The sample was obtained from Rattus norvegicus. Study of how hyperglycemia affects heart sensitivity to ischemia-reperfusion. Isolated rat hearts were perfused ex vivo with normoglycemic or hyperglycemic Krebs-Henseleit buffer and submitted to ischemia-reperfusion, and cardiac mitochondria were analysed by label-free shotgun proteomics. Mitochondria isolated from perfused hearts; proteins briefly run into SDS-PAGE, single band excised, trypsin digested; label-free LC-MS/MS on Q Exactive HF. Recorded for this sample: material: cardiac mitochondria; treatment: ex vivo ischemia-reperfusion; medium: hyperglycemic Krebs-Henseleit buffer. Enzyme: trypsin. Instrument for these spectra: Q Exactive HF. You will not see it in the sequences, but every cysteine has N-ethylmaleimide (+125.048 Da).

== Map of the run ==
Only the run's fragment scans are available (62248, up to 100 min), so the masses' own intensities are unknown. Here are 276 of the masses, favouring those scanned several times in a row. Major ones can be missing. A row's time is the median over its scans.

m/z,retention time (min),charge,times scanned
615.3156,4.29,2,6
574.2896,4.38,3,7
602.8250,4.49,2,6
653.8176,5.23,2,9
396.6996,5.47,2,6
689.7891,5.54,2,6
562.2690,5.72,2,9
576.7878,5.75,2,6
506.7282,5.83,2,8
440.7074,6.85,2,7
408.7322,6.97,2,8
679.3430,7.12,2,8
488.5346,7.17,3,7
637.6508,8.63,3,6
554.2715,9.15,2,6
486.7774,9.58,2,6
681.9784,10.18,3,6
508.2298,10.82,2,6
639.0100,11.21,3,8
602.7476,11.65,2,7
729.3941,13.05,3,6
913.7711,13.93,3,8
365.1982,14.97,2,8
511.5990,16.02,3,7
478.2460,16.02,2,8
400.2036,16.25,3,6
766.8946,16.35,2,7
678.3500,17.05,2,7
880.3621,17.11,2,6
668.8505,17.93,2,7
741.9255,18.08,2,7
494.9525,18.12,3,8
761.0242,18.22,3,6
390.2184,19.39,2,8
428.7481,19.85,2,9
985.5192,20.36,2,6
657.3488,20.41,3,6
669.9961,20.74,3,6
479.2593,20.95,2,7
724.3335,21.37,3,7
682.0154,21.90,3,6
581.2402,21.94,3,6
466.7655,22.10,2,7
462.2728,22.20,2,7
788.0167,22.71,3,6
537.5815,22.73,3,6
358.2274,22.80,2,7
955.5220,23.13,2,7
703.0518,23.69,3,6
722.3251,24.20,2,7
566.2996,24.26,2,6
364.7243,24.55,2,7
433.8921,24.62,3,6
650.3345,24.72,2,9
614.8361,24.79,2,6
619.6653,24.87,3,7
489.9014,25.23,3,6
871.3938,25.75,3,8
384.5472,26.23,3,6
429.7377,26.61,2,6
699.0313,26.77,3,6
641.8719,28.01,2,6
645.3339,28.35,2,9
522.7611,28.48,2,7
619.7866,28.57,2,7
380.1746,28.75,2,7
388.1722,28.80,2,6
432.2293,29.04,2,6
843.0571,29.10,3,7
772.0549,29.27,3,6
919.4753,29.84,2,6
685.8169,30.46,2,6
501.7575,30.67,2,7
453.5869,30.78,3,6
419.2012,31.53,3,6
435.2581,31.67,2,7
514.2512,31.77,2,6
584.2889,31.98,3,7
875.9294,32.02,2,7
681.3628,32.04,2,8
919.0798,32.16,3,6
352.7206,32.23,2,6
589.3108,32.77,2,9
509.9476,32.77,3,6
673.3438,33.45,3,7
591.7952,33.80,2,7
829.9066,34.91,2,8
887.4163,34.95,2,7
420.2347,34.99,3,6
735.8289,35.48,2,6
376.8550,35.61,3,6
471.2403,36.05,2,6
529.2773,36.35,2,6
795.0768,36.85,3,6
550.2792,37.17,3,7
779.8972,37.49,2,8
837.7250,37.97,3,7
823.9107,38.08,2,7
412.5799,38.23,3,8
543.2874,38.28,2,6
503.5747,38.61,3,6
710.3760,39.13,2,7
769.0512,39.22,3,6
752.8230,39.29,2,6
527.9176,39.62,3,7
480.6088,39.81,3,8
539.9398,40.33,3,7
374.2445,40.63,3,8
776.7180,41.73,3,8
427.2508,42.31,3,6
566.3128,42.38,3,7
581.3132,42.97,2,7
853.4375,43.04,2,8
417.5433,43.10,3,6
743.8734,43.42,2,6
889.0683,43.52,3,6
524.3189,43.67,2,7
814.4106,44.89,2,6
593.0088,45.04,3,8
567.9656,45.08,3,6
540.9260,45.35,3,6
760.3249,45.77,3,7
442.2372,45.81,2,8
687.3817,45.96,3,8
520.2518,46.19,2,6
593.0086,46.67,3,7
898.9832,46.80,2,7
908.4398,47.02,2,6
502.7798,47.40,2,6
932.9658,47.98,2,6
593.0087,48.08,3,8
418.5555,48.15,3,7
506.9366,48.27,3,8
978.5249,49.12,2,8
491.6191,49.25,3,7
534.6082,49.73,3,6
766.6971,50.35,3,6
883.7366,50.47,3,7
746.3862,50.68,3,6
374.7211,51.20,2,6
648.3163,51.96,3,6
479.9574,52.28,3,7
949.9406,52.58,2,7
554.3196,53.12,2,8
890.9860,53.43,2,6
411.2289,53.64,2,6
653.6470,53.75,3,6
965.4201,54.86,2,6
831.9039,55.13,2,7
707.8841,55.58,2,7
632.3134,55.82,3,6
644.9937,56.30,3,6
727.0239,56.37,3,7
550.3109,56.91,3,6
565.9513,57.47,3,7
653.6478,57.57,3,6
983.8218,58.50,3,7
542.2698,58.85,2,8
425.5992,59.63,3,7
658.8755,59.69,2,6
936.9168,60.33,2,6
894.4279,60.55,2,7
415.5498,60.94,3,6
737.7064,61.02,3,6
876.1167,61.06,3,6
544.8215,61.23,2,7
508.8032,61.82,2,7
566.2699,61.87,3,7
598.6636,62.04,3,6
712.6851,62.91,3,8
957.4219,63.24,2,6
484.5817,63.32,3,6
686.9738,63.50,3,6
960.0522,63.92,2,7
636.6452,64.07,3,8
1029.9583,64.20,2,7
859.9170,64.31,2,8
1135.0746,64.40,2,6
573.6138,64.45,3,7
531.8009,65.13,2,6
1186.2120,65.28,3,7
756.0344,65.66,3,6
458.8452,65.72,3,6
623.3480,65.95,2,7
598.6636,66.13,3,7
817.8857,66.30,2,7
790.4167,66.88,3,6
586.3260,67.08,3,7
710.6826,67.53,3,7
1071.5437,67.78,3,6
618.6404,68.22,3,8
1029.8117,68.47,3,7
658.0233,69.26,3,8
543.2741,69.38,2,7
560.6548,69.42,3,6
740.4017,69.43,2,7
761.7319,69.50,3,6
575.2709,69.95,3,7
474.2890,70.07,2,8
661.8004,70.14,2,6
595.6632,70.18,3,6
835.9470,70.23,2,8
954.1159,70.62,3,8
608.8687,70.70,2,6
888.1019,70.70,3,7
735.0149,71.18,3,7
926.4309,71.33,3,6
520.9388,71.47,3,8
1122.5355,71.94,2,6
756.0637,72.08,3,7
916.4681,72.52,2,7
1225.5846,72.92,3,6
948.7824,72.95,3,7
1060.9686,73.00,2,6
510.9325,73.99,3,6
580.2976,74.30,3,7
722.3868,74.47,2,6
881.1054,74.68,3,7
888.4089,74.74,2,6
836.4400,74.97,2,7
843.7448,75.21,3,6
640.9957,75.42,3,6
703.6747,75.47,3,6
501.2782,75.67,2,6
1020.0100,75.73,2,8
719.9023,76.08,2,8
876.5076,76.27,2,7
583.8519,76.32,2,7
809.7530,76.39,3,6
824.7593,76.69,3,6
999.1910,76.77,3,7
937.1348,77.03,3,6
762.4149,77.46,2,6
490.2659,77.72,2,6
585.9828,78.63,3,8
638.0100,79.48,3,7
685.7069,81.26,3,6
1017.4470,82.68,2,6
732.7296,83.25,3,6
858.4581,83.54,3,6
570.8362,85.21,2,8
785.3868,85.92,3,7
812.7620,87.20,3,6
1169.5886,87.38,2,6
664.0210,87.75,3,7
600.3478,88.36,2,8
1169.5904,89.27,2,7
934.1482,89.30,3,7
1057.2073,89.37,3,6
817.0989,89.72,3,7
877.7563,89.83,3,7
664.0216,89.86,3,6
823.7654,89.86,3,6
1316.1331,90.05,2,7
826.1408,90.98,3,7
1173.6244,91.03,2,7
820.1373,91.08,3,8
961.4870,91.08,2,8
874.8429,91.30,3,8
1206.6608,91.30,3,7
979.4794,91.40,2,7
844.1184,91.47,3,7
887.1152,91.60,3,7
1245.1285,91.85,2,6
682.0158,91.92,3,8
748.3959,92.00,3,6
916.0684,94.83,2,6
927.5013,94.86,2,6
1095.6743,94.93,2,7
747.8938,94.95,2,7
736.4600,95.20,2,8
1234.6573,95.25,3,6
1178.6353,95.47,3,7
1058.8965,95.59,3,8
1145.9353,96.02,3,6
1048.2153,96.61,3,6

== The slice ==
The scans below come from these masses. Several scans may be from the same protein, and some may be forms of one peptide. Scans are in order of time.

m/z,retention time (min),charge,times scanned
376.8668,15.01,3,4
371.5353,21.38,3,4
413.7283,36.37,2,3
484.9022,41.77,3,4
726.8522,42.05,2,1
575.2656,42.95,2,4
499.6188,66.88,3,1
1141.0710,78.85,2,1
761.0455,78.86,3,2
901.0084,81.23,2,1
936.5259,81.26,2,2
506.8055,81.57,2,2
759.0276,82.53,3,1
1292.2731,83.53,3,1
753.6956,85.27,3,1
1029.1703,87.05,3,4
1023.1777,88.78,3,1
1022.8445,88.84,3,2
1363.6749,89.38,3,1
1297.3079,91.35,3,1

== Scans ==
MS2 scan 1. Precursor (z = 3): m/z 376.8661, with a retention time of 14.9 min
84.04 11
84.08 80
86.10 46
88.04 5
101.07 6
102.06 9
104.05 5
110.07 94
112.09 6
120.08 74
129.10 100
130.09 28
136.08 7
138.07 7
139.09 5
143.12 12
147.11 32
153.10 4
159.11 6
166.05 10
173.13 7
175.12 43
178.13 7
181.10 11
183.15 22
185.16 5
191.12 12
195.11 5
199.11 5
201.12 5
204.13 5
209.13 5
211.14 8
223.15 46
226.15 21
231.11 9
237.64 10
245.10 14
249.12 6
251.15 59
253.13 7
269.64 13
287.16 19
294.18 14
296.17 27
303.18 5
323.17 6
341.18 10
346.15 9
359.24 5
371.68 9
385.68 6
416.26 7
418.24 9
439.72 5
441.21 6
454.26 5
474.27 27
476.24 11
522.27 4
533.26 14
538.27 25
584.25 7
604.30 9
Explained peaks:
ion	m/z
imm. K-NH3	84.08
imm. L/I	86.10
imm. D	88.04
imm. M	104.05
imm. H	110.07
imm. F	120.08
y1-H2O	129.10
y1-NH3	130.09
y1	147.11
internal LP-CO	183.15
internal LP	211.14
a2	223.15
internal PK	226.15
y4-CH4SO++	237.64
internal PM(ox)	245.10
b2	251.15
y4++	269.64
b5-H2O++	287.16
y2	294.18
b5++	296.17
internal PKD	341.18
y7++	439.72
y3	441.21
internal LPKD	454.26
y4-CH4SO	474.27
y4	538.27
Assignment: HLPKDPM(ox)FK (99%)
Source protein: Citrate synthase, mitochondrial (Cs, Q8VHF5)

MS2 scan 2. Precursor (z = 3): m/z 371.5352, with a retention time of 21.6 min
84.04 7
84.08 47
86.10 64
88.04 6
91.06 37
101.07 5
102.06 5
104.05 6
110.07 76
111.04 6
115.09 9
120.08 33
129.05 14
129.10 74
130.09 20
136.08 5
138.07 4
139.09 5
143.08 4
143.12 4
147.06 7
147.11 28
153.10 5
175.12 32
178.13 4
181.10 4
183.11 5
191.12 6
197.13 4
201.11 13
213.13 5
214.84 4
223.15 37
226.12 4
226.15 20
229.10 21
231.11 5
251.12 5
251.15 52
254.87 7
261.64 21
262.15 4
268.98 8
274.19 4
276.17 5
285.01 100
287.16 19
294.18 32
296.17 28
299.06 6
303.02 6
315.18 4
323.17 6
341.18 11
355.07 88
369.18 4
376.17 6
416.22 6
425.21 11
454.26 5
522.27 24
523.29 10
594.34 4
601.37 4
Relative to scan 1, this peptide measures about 15.99 Da lighter. The peaks in common include that scan's b2, b5++, y1 and y2. Moved by the same mass, divided by the ion's charge: scan 1's y4 to 522.27, y4++ to 261.64.
Explained peaks:
ion	m/z
imm. K-NH3	84.08
imm. L/I	86.10
imm. D	88.04
imm. M	104.05
imm. H	110.07
imm. F	120.08
y1-H2O	129.10
y1-NH3	130.09
y1	147.11
internal PM-CO	201.11
a2	223.15
internal PK	226.15
internal PM	229.10
b2	251.15
y4++	261.64
y2-H2O	276.17
b5-H2O++	287.16
y2	294.18
b5++	296.17
internal PKD	341.18
internal PMF	376.17
internal LPKD	454.26
y4	522.27
Assignment: HLPKDPMFK (99%)
Source protein: Citrate synthase, mitochondrial (Cs, Q8VHF5)

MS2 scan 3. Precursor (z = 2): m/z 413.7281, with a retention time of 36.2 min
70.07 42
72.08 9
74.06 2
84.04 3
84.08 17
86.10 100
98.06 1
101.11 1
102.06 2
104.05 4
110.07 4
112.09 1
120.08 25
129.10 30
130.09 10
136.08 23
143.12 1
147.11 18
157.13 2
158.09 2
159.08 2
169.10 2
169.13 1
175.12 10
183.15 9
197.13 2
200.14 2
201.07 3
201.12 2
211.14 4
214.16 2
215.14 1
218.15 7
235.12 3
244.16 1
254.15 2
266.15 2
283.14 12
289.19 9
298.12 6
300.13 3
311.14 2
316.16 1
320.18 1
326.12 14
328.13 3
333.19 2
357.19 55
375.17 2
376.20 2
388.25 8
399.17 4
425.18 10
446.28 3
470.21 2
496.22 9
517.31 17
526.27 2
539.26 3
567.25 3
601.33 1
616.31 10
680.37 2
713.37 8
Explained peaks:
ion	m/z
imm. P	70.07
imm. V	72.08
imm. K-NH3	84.08
imm. L/I	86.10
imm. K	101.11
y1-H2O	129.10
y1-NH3	130.09
y1	147.11
a2	183.15
y2-H2O	200.14
y2-NH3	201.12
b2	211.14
y2	218.15
y3	289.19
internal PC-CO	298.12
internal CV-CO	300.13
internal PC	326.12
internal CV	328.13
y6++	357.19
y4	388.25
internal CVA	399.17
internal PCV	425.18
internal CVAA	470.21
internal PCVA	496.22
internal PCVAA	567.25
y5	616.31
y6	713.37
Assignment: LPCVAAK (99%)
Source protein: Citrate synthase, mitochondrial (Cs, Q8VHF5)

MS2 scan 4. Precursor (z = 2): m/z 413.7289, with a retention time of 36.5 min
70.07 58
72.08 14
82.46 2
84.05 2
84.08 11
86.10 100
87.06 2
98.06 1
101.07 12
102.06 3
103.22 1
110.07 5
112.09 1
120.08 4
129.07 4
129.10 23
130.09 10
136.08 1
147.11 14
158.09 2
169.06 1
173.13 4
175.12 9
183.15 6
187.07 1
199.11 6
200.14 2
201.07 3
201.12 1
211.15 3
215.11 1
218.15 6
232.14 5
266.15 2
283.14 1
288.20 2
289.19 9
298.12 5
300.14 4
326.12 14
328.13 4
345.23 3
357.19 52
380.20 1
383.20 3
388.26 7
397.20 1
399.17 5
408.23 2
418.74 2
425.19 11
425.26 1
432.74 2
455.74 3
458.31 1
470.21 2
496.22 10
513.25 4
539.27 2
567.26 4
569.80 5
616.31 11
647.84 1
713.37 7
The same precursor as scan 3 and at about the same time. Shared peaks include scan 3's b2, y1, y2, y3, y4, y5, y6 and y6++.
Explained peaks:
ion	m/z
imm. P	70.07
imm. V	72.08
imm. K-NH3	84.08
imm. L/I	86.10
y1-H2O	129.10
y1-NH3	130.09
y1	147.11
a2	183.15
y2-H2O	200.14
y2-NH3	201.12
b2	211.15
y2	218.15
y3	289.19
internal PC-CO	298.12
internal CV-CO	300.14
internal PC	326.12
internal CV	328.13
y6++	357.19
y4	388.26
internal CVA	399.17
internal PCV	425.19
internal CVAA	470.21
internal PCVA	496.22
internal PCVAA	567.26
y5	616.31
y6	713.37
Assignment: LPCVAAK (99%)
Source protein: Citrate synthase, mitochondrial (Cs, Q8VHF5)

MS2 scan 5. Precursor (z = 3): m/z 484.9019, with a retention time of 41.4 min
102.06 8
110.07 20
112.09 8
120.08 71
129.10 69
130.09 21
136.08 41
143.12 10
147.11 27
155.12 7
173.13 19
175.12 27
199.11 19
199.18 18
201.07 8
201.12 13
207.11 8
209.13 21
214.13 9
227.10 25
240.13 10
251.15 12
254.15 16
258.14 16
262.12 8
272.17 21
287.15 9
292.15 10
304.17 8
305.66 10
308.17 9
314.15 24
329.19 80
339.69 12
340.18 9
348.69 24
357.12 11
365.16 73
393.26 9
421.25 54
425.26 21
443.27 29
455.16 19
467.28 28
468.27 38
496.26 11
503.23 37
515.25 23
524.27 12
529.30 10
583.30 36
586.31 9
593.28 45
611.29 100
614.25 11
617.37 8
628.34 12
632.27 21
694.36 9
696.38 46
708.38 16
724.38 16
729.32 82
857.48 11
Explained peaks:
ion	m/z
imm. E	102.06
imm. R-NH3	112.09
imm. F	120.08
y1-H2O	129.10
y1-NH3	130.09
imm. Y	136.08
y1	147.11
y2-NH3	258.14
b2-NH3	287.15
b2	304.17
internal IPE	340.18
y5++	365.16
internal PEC	455.16
a4	496.26
y3	503.23
b4	524.27
a5	583.30
b5-H2O	593.28
b5	611.29
y4	632.27
a6	696.38
b6	724.38
y5	729.32
Assignment: FRGYSIPECQK (99%)
Source protein: Citrate synthase, mitochondrial (Cs, Q8VHF5)

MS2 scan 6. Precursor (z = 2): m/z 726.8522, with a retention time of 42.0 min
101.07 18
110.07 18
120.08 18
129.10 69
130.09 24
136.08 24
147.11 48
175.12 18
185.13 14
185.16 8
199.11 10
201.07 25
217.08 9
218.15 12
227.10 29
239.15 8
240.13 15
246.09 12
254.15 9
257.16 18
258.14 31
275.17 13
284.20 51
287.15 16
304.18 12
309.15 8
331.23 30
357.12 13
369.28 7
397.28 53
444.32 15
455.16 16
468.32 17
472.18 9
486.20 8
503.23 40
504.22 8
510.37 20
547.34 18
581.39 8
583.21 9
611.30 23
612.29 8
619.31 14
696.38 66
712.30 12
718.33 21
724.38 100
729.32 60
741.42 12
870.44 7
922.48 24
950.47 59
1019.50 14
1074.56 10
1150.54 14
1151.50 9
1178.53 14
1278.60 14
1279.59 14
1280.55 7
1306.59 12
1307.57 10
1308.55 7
The same neutral mass as scan 5, in a different charge state. Recurring here: that scan's b2, b5, b6, y1, y3 and y5.
Explained peaks:
ion	m/z
imm. Q	101.07
imm. F	120.08
y1-H2O	129.10
y1-NH3	130.09
imm. Y	136.08
y1	147.11
internal PE-CO	199.11
internal PE	227.10
y2-H2O	257.16
y2-NH3	258.14
y2	275.17
b2-NH3	287.15
b2	304.18
internal CQ	357.12
internal PEC	455.16
y3-NH3	486.20
y3	503.23
b5	611.30
a6	696.38
y5-NH3	712.30
b6	724.38
y5	729.32
a8	922.48
b8	950.47
a9	1150.54
b9	1178.53
a10	1278.60
b10	1306.59
Assignment: FRGYSIPECQK (99%)
Source protein: Citrate synthase, mitochondrial (Cs, Q8VHF5)

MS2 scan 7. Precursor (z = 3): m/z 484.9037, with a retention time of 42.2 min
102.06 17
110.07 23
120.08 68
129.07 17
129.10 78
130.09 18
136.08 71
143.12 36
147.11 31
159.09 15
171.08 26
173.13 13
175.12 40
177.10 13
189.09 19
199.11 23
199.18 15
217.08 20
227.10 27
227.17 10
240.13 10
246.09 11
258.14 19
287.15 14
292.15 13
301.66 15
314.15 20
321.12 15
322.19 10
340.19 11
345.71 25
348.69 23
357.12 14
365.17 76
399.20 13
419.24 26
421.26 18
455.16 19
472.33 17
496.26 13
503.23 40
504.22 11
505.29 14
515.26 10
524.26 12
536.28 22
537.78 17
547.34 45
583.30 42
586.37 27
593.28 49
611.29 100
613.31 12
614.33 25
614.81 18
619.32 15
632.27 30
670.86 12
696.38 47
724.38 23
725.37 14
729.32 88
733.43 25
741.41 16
Same neutral mass as scan 6, at another charge and at about the same time. Shared peaks include that scan's b5, b6, y1, y3 and y5.
Explained peaks:
ion	m/z
imm. E	102.06
imm. F	120.08
y1-H2O	129.10
y1-NH3	130.09
imm. Y	136.08
y1	147.11
y2-NH3	258.14
b2-NH3	287.15
internal IPE	340.19
y5++	365.17
internal PEC	455.16
a4	496.26
y3	503.23
b4	524.26
a5	583.30
b5-H2O	593.28
b5	611.29
y4	632.27
a6	696.38
b6	724.38
y5	729.32
Assignment: FRGYSIPECQK (99%)
Source protein: Citrate synthase, mitochondrial (Cs, Q8VHF5)

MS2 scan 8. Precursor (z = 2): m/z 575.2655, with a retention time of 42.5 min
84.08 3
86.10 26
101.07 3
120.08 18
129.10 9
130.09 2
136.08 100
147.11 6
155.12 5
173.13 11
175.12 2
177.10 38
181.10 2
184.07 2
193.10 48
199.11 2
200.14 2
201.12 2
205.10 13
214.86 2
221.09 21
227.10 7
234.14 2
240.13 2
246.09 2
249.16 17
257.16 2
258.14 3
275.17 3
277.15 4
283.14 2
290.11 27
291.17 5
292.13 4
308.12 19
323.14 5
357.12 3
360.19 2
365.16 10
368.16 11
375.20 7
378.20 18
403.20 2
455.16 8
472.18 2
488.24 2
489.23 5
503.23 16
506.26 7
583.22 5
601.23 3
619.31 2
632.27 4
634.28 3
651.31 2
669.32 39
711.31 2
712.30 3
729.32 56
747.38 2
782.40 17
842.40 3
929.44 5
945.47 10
Relative to scan 5, the neutral mass is about 303.17 Da lighter. Shared peaks include that scan's y1, y3, y4, y5 and y5++. Shifted by that mass: scan 5's b4 to 221.09 (b2 here), b5 to 308.12 (b3 here).
Explained peaks:
ion	m/z
imm. K-NH3	84.08
imm. L/I	86.10
imm. Q	101.07
y1-H2O	129.10
y1-NH3	130.09
imm. Y	136.08
y1	147.11
internal SI-CO	173.13
a2	193.10
internal PE-CO	199.11
internal SI	201.12
b2	221.09
internal PE	227.10
y2-H2O	257.16
y2-NH3	258.14
y2	275.17
b3-H2O	290.11
b3	308.12
internal CQ	357.12
y5++	365.16
b4-H2O	403.20
internal PEC	455.16
y3	503.23
internal PECQ	583.22
y4	632.27
y5-H2O	711.31
y5-NH3	712.30
y5	729.32
y6	842.40
y7	929.44
Assignment: GYSIPECQK (99%)
Source protein: Citrate synthase, mitochondrial (Cs, Q8VHF5)
Another precursor seems to contribute: GFYIYQSGSK, charge 2, m/z 575.28; its peaks: b2 205.10, y2 234.14, y3 291.17, b3 368.16, y4 378.20, y5 506.26, y6 669.32, y7 782.40, y8 945.47

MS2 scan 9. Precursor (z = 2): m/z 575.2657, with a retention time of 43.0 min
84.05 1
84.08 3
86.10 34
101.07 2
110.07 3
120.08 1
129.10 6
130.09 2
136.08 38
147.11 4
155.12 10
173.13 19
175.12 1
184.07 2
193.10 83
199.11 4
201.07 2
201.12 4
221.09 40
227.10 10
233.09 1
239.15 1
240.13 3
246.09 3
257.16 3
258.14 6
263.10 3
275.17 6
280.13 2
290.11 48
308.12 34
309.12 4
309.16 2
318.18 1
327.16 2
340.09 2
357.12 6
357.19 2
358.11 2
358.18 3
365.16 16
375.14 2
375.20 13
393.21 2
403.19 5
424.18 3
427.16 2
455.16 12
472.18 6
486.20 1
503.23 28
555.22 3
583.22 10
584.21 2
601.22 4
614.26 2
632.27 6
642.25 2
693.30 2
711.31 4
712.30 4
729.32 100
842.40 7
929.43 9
The same precursor as scan 8. Recurring here: that scan's y1, y2, y3, y4, y5, y5++, y6 and y7.
Explained peaks:
ion	m/z
imm. E-H2O	84.05
imm. K-NH3	84.08
imm. L/I	86.10
imm. Q	101.07
y1-H2O	129.10
y1-NH3	130.09
imm. Y	136.08
y1	147.11
internal SI-CO	173.13
a2	193.10
internal PE-CO	199.11
internal SI	201.12
b2	221.09
internal PE	227.10
y2-H2O	257.16
y2-NH3	258.14
y2	275.17
a3	280.13
b3-H2O	290.11
b3	308.12
internal EC-H2O	340.09
internal CQ	357.12
internal EC	358.11
y5++	365.16
b4-H2O	403.19
internal PEC	455.16
y3-NH3	486.20
y3	503.23
internal PECQ	583.22
y4-H2O	614.26
y4	632.27
y5-H2O	711.31
y5	729.32
y6	842.40
y7	929.43
Assignment: GYSIPECQK (99%)
Source protein: Citrate synthase, mitochondrial (Cs, Q8VHF5)

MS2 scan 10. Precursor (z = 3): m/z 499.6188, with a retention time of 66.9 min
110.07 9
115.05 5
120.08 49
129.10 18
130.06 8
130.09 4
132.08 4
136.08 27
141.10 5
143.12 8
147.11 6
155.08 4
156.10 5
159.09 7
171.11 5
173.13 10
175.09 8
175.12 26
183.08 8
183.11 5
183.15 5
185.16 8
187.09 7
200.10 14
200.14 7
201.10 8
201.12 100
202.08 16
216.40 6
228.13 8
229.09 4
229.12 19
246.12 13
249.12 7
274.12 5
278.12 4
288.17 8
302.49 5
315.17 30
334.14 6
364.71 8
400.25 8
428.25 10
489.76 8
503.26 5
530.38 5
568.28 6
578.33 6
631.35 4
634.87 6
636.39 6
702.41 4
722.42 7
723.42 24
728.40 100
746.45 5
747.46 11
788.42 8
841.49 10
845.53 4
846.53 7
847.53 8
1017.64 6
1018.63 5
Explained peaks:
ion	m/z
y1	175.12
a2	201.12
b2	229.12
internal LSN	315.17
y6++	364.71
internal ILSN	428.25
y4	503.26
y10++	578.33
y5	631.35
y11++	634.87
y6	728.40
y7	841.49
Assignment: DILSNLIPKEQAR (99%)
Source protein: Citrate synthase, mitochondrial (Cs, Q8VHF5)

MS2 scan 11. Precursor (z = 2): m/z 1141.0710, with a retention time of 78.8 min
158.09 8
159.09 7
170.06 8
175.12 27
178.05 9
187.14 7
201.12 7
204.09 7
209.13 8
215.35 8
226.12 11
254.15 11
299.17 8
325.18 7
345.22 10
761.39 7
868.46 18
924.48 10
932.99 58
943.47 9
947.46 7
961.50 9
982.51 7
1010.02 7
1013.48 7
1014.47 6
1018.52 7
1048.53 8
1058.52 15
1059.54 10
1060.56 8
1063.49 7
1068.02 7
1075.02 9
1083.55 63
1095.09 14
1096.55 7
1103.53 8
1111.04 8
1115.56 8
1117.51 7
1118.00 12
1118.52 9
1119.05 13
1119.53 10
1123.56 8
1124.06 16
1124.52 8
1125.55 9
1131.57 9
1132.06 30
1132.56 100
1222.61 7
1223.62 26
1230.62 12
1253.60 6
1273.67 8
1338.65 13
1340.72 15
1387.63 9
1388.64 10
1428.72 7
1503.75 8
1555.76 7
Explained peaks:
ion	m/z
y1-NH3	158.09
imm. W	159.09
y1	175.12
y7	761.39
y14++	868.46
y15-NH3++	924.48
y15++	932.99
b8	943.47
y8	947.46
b9	1058.52
y9	1060.56
y18-NH3++	1075.02
y18++	1083.55
precursor-H2O++	1132.06
precursor-NH3++	1132.56
y10	1223.62
y11	1338.65
Assignment: DVSDEKLRDYIWNTLNSGR (90%)
Source protein: Citrate synthase, mitochondrial (Cs, Q8VHF5)

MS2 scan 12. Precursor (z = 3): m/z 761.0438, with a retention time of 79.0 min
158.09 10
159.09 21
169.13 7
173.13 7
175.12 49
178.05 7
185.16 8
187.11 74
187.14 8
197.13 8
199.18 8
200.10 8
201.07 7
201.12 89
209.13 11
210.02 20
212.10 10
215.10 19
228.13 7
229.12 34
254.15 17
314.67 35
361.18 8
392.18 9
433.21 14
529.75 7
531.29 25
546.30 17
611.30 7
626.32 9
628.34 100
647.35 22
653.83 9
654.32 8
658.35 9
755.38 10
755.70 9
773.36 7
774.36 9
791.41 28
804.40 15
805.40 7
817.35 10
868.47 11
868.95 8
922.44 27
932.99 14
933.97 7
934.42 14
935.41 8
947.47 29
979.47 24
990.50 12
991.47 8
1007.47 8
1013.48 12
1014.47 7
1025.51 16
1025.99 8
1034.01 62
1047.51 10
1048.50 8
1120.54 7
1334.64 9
Same neutral mass as scan 11, in a different charge state and at about the same time. Shared peaks include that scan's y1, y8, y14++ and y15++.
Explained peaks:
ion	m/z
y1-NH3	158.09
imm. W	159.09
y1	175.12
a2	187.11
b2	215.10
internal DYI	392.18
y4	433.21
y5	546.30
b10++	611.30
y6	647.35
y14++	868.47
y15++	932.99
y8	947.47
y16++	990.50
y17++	1034.01
Assignment: DVSDEKLRDYIWNTLNSGR (99%)
Source protein: Citrate synthase, mitochondrial (Cs, Q8VHF5)

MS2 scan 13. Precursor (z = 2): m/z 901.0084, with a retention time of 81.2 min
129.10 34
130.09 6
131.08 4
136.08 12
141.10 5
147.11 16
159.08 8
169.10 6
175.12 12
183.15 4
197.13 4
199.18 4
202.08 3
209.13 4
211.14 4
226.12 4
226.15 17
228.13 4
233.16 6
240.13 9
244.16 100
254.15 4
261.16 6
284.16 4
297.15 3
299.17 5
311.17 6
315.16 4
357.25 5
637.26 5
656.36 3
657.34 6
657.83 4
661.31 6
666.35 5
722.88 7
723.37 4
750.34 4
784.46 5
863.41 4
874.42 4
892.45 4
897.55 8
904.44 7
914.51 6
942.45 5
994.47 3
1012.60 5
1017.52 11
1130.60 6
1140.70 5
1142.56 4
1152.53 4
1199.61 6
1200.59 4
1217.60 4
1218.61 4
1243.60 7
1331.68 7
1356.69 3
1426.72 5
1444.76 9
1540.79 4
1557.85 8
Explained peaks:
ion	m/z
y1-H2O	129.10
y1-NH3	130.09
a2	131.08
y1	147.11
b2	159.08
internal IP-CO	183.15
internal SN	202.08
internal IP	211.14
y2-H2O	226.15
internal NL	228.13
y2	244.16
internal LSN-H2O	297.15
internal LSN	315.16
y3	357.25
b13-H2O++	657.34
b13-NH3++	657.83
b7	661.31
b13++	666.35
b14++	722.88
b9	904.44
y9	1012.60
b10	1017.52
b11	1130.60
y10	1140.70
b13	1331.68
b14	1444.76
b15	1557.85
Assignment: SASSTNLKDILSNLIPK (99%)
Source protein: Citrate synthase, mitochondrial (Cs, Q8VHF5)

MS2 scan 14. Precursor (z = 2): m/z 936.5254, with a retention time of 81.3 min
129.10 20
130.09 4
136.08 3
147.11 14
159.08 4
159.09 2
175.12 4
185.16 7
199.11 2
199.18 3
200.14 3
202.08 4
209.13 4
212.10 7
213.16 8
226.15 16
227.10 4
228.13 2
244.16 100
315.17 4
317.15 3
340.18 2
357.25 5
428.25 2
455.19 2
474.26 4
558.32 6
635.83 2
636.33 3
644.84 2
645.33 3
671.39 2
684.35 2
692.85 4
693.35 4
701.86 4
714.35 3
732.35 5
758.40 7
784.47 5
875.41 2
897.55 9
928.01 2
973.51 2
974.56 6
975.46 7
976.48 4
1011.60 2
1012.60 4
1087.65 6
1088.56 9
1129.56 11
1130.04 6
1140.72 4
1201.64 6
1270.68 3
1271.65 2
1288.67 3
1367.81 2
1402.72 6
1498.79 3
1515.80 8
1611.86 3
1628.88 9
Against scan 13, this peptide measures about 71.03 Da heavier. Recurring here: scan 13's y1, y2, y3 and y9. Shifted by that mass, divided by the ion's charge: scan 13's b7 to 732.35 (b8 here), b10 to 1088.56 (b11 here), b11 to 1201.64 (b12 here), b13 to 1402.72 (b14 here), b13++ to 701.86 (b14++ here).
Explained peaks:
ion	m/z
y1-H2O	129.10
y1-NH3	130.09
y1	147.11
b2	159.08
internal NL-CO	200.14
internal SN	202.08
b3-H2O	212.10
y2-H2O	226.15
internal NL	228.13
y2	244.16
internal LSN	315.17
b4	317.15
y3	357.25
internal ILSN	428.25
b13-H2O++	635.83
b13-NH3++	636.33
b13++	644.84
b14-H2O++	692.85
b14-NH3++	693.35
b14++	701.86
b8-H2O	714.35
b8	732.35
b15++	758.40
precursor-NH3++	928.01
y9	1012.60
b11	1088.56
b12	1201.64
b13-NH3	1271.65
b13	1288.67
y12	1367.81
b14	1402.72
b15-NH3	1498.79
b15	1515.80
b16-NH3	1611.86
b16	1628.88
Assignment: ASASSTNLKDILSNLIPK (99%)
Source protein: Citrate synthase, mitochondrial (Cs, Q8VHF5)

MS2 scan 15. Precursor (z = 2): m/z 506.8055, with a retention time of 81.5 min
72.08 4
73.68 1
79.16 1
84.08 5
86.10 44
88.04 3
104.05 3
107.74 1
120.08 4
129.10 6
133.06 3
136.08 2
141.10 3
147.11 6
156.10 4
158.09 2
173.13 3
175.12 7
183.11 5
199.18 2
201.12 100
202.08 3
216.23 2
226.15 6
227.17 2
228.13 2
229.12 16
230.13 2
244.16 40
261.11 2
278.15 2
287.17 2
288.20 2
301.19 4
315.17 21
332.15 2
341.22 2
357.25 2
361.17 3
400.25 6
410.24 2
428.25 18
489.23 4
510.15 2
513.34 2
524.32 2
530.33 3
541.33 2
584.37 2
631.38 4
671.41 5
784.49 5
Against scan 10, this peptide measures about 484.24 Da lighter. Recurring here: that scan's b2. Shifted by that mass: that scan's y5 to 147.11 (y1 here), y6 to 244.16 (y2 here), y7 to 357.25 (y3 here).
Explained peaks:
ion	m/z
imm. K-NH3	84.08
imm. L/I	86.10
a1	88.04
y1-H2O	129.10
y1	147.11
internal IL-CO	199.18
a2	201.12
internal SN	202.08
y2-H2O	226.15
internal IL	227.17
internal NL	228.13
b2	229.12
y2	244.16
internal LSN	315.17
internal NLI	341.22
y3	357.25
internal ILSN	428.25
y5	584.37
y6	671.41
y7	784.49
Assignment: DILSNLIPK (99%)
Source protein: Citrate synthase, mitochondrial (Cs, Q8VHF5)

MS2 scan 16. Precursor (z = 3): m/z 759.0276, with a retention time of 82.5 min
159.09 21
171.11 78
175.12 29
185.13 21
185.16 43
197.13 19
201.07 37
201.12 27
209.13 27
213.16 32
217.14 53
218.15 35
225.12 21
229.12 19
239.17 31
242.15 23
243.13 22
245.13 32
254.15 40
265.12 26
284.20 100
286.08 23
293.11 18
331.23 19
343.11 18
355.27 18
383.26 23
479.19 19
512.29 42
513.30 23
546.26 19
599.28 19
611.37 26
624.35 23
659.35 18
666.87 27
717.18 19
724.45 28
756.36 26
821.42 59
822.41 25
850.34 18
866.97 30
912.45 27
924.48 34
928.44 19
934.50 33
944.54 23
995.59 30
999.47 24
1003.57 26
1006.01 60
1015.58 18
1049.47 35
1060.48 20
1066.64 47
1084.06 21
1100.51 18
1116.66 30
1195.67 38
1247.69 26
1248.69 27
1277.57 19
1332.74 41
Explained peaks:
ion	m/z
imm. W	159.09
y2-NH3	201.12
y2	218.15
y3	331.23
b6	821.42
b7	934.50
y8	1049.47
y10-CH4SO	1277.57
Assignment: TKYWELIYEDCM(ox)DLIAK (90%)
Source protein: Citrate synthase, mitochondrial (Cs, Q8VHF5)

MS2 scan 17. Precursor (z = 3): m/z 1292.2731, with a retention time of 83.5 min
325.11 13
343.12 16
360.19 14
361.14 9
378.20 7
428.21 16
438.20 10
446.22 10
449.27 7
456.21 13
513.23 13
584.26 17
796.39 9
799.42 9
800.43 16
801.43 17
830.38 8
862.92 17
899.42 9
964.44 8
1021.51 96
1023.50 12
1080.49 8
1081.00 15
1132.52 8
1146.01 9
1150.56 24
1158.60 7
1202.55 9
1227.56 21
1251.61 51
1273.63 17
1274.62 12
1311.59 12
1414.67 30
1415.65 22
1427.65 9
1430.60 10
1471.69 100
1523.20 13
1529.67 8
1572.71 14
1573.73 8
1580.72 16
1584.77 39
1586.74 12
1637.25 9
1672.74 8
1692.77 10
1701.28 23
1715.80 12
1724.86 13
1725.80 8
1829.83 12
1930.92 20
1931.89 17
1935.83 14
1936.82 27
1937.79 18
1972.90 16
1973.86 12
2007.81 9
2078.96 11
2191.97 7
Explained peaks:
ion	m/z
b4-H2O	343.12
b4	361.14
b5-H2O	456.21
b6-H2O	513.23
b7-H2O	584.26
y6	796.39
b9	830.38
b17++	899.42
b18-NH3++	964.44
y8	1021.51
b19++	1023.50
b20++	1080.49
b20++ isotope	1081.00
y9-H2O	1132.52
b21++	1146.01
y9	1150.56
b12	1158.60
b22++	1202.55
y10	1251.61
b13	1273.63
y11	1414.67
y23++	1415.65
b26++	1427.65
y12	1471.69
y25++	1523.20
y26++	1580.72
y13	1584.77
y27++	1637.25
y29-NH3++	1692.77
y29++	1701.28
y14	1715.80
y15	1829.83
y16	1930.92
Assignment: EGSSIGAIDSKLDWSHNFTNMLGYTEPQFTELMR (99%)
Source protein: a variant or close relative of Citrate synthase, mitochondrial (Cs, Q8VHF5)

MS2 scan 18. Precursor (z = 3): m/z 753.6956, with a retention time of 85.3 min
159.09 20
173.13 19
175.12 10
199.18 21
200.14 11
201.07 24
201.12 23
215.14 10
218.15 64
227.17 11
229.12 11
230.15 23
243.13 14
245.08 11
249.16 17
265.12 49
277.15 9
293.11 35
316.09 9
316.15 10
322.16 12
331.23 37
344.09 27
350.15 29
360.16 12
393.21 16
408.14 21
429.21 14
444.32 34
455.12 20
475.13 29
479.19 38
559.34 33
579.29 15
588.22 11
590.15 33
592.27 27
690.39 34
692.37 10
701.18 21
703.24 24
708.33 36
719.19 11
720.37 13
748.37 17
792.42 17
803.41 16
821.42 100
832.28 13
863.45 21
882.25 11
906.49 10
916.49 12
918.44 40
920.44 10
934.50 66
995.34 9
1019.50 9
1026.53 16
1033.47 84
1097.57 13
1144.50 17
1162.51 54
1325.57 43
Compared with scan 16, this peptide measures about 16.00 Da lighter. Shared peaks include scan 16's b6, b7, y2 and y3. Shifted by that mass: scan 16's y8 to 1033.47.
Explained peaks:
ion	m/z
imm. W	159.09
internal LI-CO	199.18
y2-H2O	200.14
y2-NH3	201.12
internal EL-CO	215.14
y2	218.15
internal LI	227.17
internal DL	229.12
b2	230.15
internal EL	243.13
internal ED	245.08
internal IY-CO	249.16
internal YE-CO	265.12
internal IY	277.15
internal YE	293.11
internal DC-CO	316.09
internal YW-CO	322.16
y3	331.23
internal DC	344.09
internal YW	350.15
internal MDL	360.16
b3	393.21
internal YED	408.14
internal WEL	429.21
y4	444.32
internal DCM	475.13
internal YWE	479.19
y5	559.34
b4	579.29
internal CMDL	588.22
internal DCMD	590.15
internal YWEL	592.27
b5	708.33
b6-H2O	803.41
b6	821.42
b7-H2O	916.49
y7	918.44
b7	934.50
y8	1033.47
b8	1097.57
y9-H2O	1144.50
y9	1162.51
y10	1325.57
Assignment: TKYWELIYEDCMDLIAK (99%)
Source protein: Citrate synthase, mitochondrial (Cs, Q8VHF5)
Another precursor seems to contribute: SLDLSGQAFDEAYAEFQQLK, charge 3, m/z 754.03; its peaks: b3 316.15, y6 792.42, y7 863.45, y8 1026.53

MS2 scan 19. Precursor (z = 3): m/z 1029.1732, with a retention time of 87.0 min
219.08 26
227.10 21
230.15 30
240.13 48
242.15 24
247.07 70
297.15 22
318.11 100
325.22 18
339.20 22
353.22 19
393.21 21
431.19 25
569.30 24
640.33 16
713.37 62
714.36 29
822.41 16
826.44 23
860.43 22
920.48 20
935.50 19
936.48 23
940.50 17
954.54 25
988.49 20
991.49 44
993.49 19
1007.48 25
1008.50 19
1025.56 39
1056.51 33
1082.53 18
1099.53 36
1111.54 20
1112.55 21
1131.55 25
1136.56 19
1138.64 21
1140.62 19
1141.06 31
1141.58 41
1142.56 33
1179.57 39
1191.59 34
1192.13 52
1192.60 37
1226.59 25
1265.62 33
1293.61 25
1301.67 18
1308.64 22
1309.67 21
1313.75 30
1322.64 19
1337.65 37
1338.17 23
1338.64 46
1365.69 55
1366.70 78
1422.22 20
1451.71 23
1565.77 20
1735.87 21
Explained peaks:
ion	m/z
b2	230.15
b3	393.21
y6	713.37
y7	826.44
y8	954.54
y16++	993.49
y9	1025.56
y18-CH4SO++	1099.53
y18++	1131.55
y10	1138.64
y19-NH3++	1179.57
b9	1226.59
Assignment: TKYWELIYEDCM(ox)DLIAKLPCVAAK as its M+3 isotope (85%)
Source protein: Citrate synthase, mitochondrial (Cs, Q8VHF5)

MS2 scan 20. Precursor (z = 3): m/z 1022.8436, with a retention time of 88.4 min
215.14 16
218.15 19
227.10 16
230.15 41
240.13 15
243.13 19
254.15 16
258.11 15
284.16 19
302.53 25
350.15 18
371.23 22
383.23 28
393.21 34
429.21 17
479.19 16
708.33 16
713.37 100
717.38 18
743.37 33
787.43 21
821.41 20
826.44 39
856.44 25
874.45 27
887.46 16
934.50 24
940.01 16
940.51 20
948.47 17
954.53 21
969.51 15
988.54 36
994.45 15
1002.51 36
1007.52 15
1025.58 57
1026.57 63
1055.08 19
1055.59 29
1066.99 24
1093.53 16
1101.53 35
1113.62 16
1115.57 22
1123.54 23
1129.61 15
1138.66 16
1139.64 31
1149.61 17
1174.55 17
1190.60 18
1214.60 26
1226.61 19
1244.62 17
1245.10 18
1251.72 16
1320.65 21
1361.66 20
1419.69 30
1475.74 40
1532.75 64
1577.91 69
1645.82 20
Relative to scan 18, the neutral mass is about 807.44 Da heavier. The peaks in common include that scan's b2, b3, b5, b6, b7 and y2. Shifted by that mass: scan 18's y3 to 1138.66 (y10 here).
Explained peaks:
ion	m/z
y2	218.15
b2	230.15
y4-NH3	371.23
b3	393.21
internal YWE	479.19
b5	708.33
y6	713.37
b6	821.41
y7	826.44
b7	934.50
y8	954.53
y9	1025.58
y9 isotope	1026.57
y17++	1066.99
y18++	1123.54
y10	1138.66
b9	1226.61
y20++	1244.62
Assignment: TKYWELIYEDCMDLIAKLPCVAAK (99%)
Source protein: Citrate synthase, mitochondrial (Cs, Q8VHF5)

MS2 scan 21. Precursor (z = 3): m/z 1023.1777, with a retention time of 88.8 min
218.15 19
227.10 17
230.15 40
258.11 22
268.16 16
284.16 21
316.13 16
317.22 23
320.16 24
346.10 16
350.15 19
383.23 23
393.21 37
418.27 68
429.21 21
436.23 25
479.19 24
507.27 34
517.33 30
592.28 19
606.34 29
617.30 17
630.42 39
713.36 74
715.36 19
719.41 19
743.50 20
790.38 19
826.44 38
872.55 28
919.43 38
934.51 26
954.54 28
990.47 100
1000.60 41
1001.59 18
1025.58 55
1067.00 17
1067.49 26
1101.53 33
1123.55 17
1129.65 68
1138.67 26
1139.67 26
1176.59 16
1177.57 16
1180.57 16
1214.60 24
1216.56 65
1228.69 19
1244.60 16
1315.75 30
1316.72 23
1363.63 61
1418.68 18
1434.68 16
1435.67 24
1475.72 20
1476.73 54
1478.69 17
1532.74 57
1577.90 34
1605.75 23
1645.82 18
Explained peaks:
ion	m/z
y2	218.15
b2	230.15
b3	393.21
internal WEL	429.21
internal YWE	479.19
internal YWEL	592.28
y6	713.36
y7	826.44
b7	934.51
y8	954.54
y9	1025.58
y17++	1067.00
y18++	1123.55
y10	1138.67
y10 isotope	1139.67
b18++	1177.57
y20++	1244.60
Assignment: TKYWELIYEDCMDLIAKLPCVAAK as its M+1 isotope (90%)
Source protein: Citrate synthase, mitochondrial (Cs, Q8VHF5)

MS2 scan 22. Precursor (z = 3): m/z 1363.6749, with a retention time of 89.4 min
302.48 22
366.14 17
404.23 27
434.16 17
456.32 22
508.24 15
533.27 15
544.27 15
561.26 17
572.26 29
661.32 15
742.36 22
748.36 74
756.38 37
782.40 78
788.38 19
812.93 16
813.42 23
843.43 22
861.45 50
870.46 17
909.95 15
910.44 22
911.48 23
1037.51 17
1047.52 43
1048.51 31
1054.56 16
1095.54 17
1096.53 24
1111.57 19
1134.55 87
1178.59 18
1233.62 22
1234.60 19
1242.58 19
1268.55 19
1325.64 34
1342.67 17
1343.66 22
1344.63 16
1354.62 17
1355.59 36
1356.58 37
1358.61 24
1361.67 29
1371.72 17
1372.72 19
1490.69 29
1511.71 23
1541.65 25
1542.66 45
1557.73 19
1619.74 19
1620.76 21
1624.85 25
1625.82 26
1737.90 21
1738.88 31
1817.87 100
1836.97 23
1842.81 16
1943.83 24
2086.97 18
Explained peaks:
ion	m/z
y3	404.23
internal TGQM(ox)	434.16
y4	533.27
a6	544.27
b6	572.26
y5	661.32
y6	748.36
b14++	756.38
b8	782.40
b15++	812.93
b15++ isotope	813.42
y7-H2O	843.43
y7	861.45
y8	1047.52
b11-NH3	1048.51
y9	1134.55
b12	1178.59
y10	1233.62
b23++	1234.60
b13	1325.64
y11-H2O	1343.66
y11-NH3	1344.63
y11	1361.67
y12	1490.69
b28-H2O++	1511.71
y13	1619.74
y13 isotope	1620.76
b15	1624.85
b16	1737.90
y15	1817.87
b17	1836.97
Assignment: AKGGEEPLPEGLFWLLVTGQM(ox)PTEEQVSWLSQEWAK as its M+2 isotope (80%); alternatively AKGGEEPLPEGLFWLLVTGQ(deam)M(ox)PTEEQVSWLSQEWAK as its M+1 isotope (15%)
The extra dalton could be deamidation or an isotope peak.
Source protein: Citrate synthase, mitochondrial (Cs, Q8VHF5)

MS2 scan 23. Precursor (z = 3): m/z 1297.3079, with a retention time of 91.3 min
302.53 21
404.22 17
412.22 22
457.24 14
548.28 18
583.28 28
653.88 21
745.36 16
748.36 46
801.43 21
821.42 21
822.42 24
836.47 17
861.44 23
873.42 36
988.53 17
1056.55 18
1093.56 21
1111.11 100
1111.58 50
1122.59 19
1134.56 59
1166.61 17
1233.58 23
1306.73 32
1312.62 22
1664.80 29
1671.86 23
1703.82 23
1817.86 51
Explained peaks:
ion	m/z
y3	404.22
b6	583.28
y6	748.36
y7	861.44
y9	1134.56
b12	1312.62
y14-NH3	1703.82
y15	1817.86
Assignment: GGEEPLPEGLFWLLVTGQM(ox)PTEEQVSWLSQEWAK as its M+2 isotope (55%)
Source protein: Citrate synthase, mitochondrial (Cs, Q8VHF5), if the peptide is right

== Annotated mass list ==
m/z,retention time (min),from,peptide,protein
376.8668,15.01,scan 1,HLPKDPM(ox)FK,Cs
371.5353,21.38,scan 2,HLPKDPMFK,Cs
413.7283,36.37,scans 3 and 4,LPCVAAK,Cs
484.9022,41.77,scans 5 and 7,FRGYSIPECQK,Cs
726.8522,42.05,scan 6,FRGYSIPECQK,Cs
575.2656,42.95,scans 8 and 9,GYSIPECQK,Cs
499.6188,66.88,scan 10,DILSNLIPKEQAR,Cs
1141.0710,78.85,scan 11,DVSDEKLRDYIWNTLNSGR,Cs
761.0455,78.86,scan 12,DVSDEKLRDYIWNTLNSGR,Cs
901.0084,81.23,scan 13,SASSTNLKDILSNLIPK,Cs
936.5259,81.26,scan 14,ASASSTNLKDILSNLIPK,Cs
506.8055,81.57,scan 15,DILSNLIPK,Cs
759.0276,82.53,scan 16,TKYWELIYEDCM(ox)DLIAK,Cs
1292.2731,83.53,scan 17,EGSSIGAIDSKLDWSHNFTNMLGYTEPQFTELMR,a variant or close relative of Cs
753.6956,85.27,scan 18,TKYWELIYEDCMDLIAK,Cs
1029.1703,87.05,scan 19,TKYWELIYEDCM(ox)DLIAKLPCVAAK as its M+3 isotope,Cs
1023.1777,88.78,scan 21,TKYWELIYEDCMDLIAKLPCVAAK as its M+1 isotope,Cs
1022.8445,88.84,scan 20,TKYWELIYEDCMDLIAKLPCVAAK,Cs
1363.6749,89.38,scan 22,AKGGEEPLPEGLFWLLVTGQM(ox)PTEEQVSWLSQEWAK as its M+2 isotope (uncertain),Cs
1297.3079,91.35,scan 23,GGEEPLPEGLFWLLVTGQM(ox)PTEEQVSWLSQEWAK as its M+2 isotope (uncertain),"Cs, if the peptide is right"

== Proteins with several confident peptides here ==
- Scans 1, 2, 3, 4, 5, 6, 7, 8, 9, 10, 11, 12, 13, 14, 15, 16, 17, 18, 19, 20, 21 and 22: 13 peptides of Citrate synthase, mitochondrial (Cs, Q8VHF5) or of its close relatives. Scan 23 may belong here too.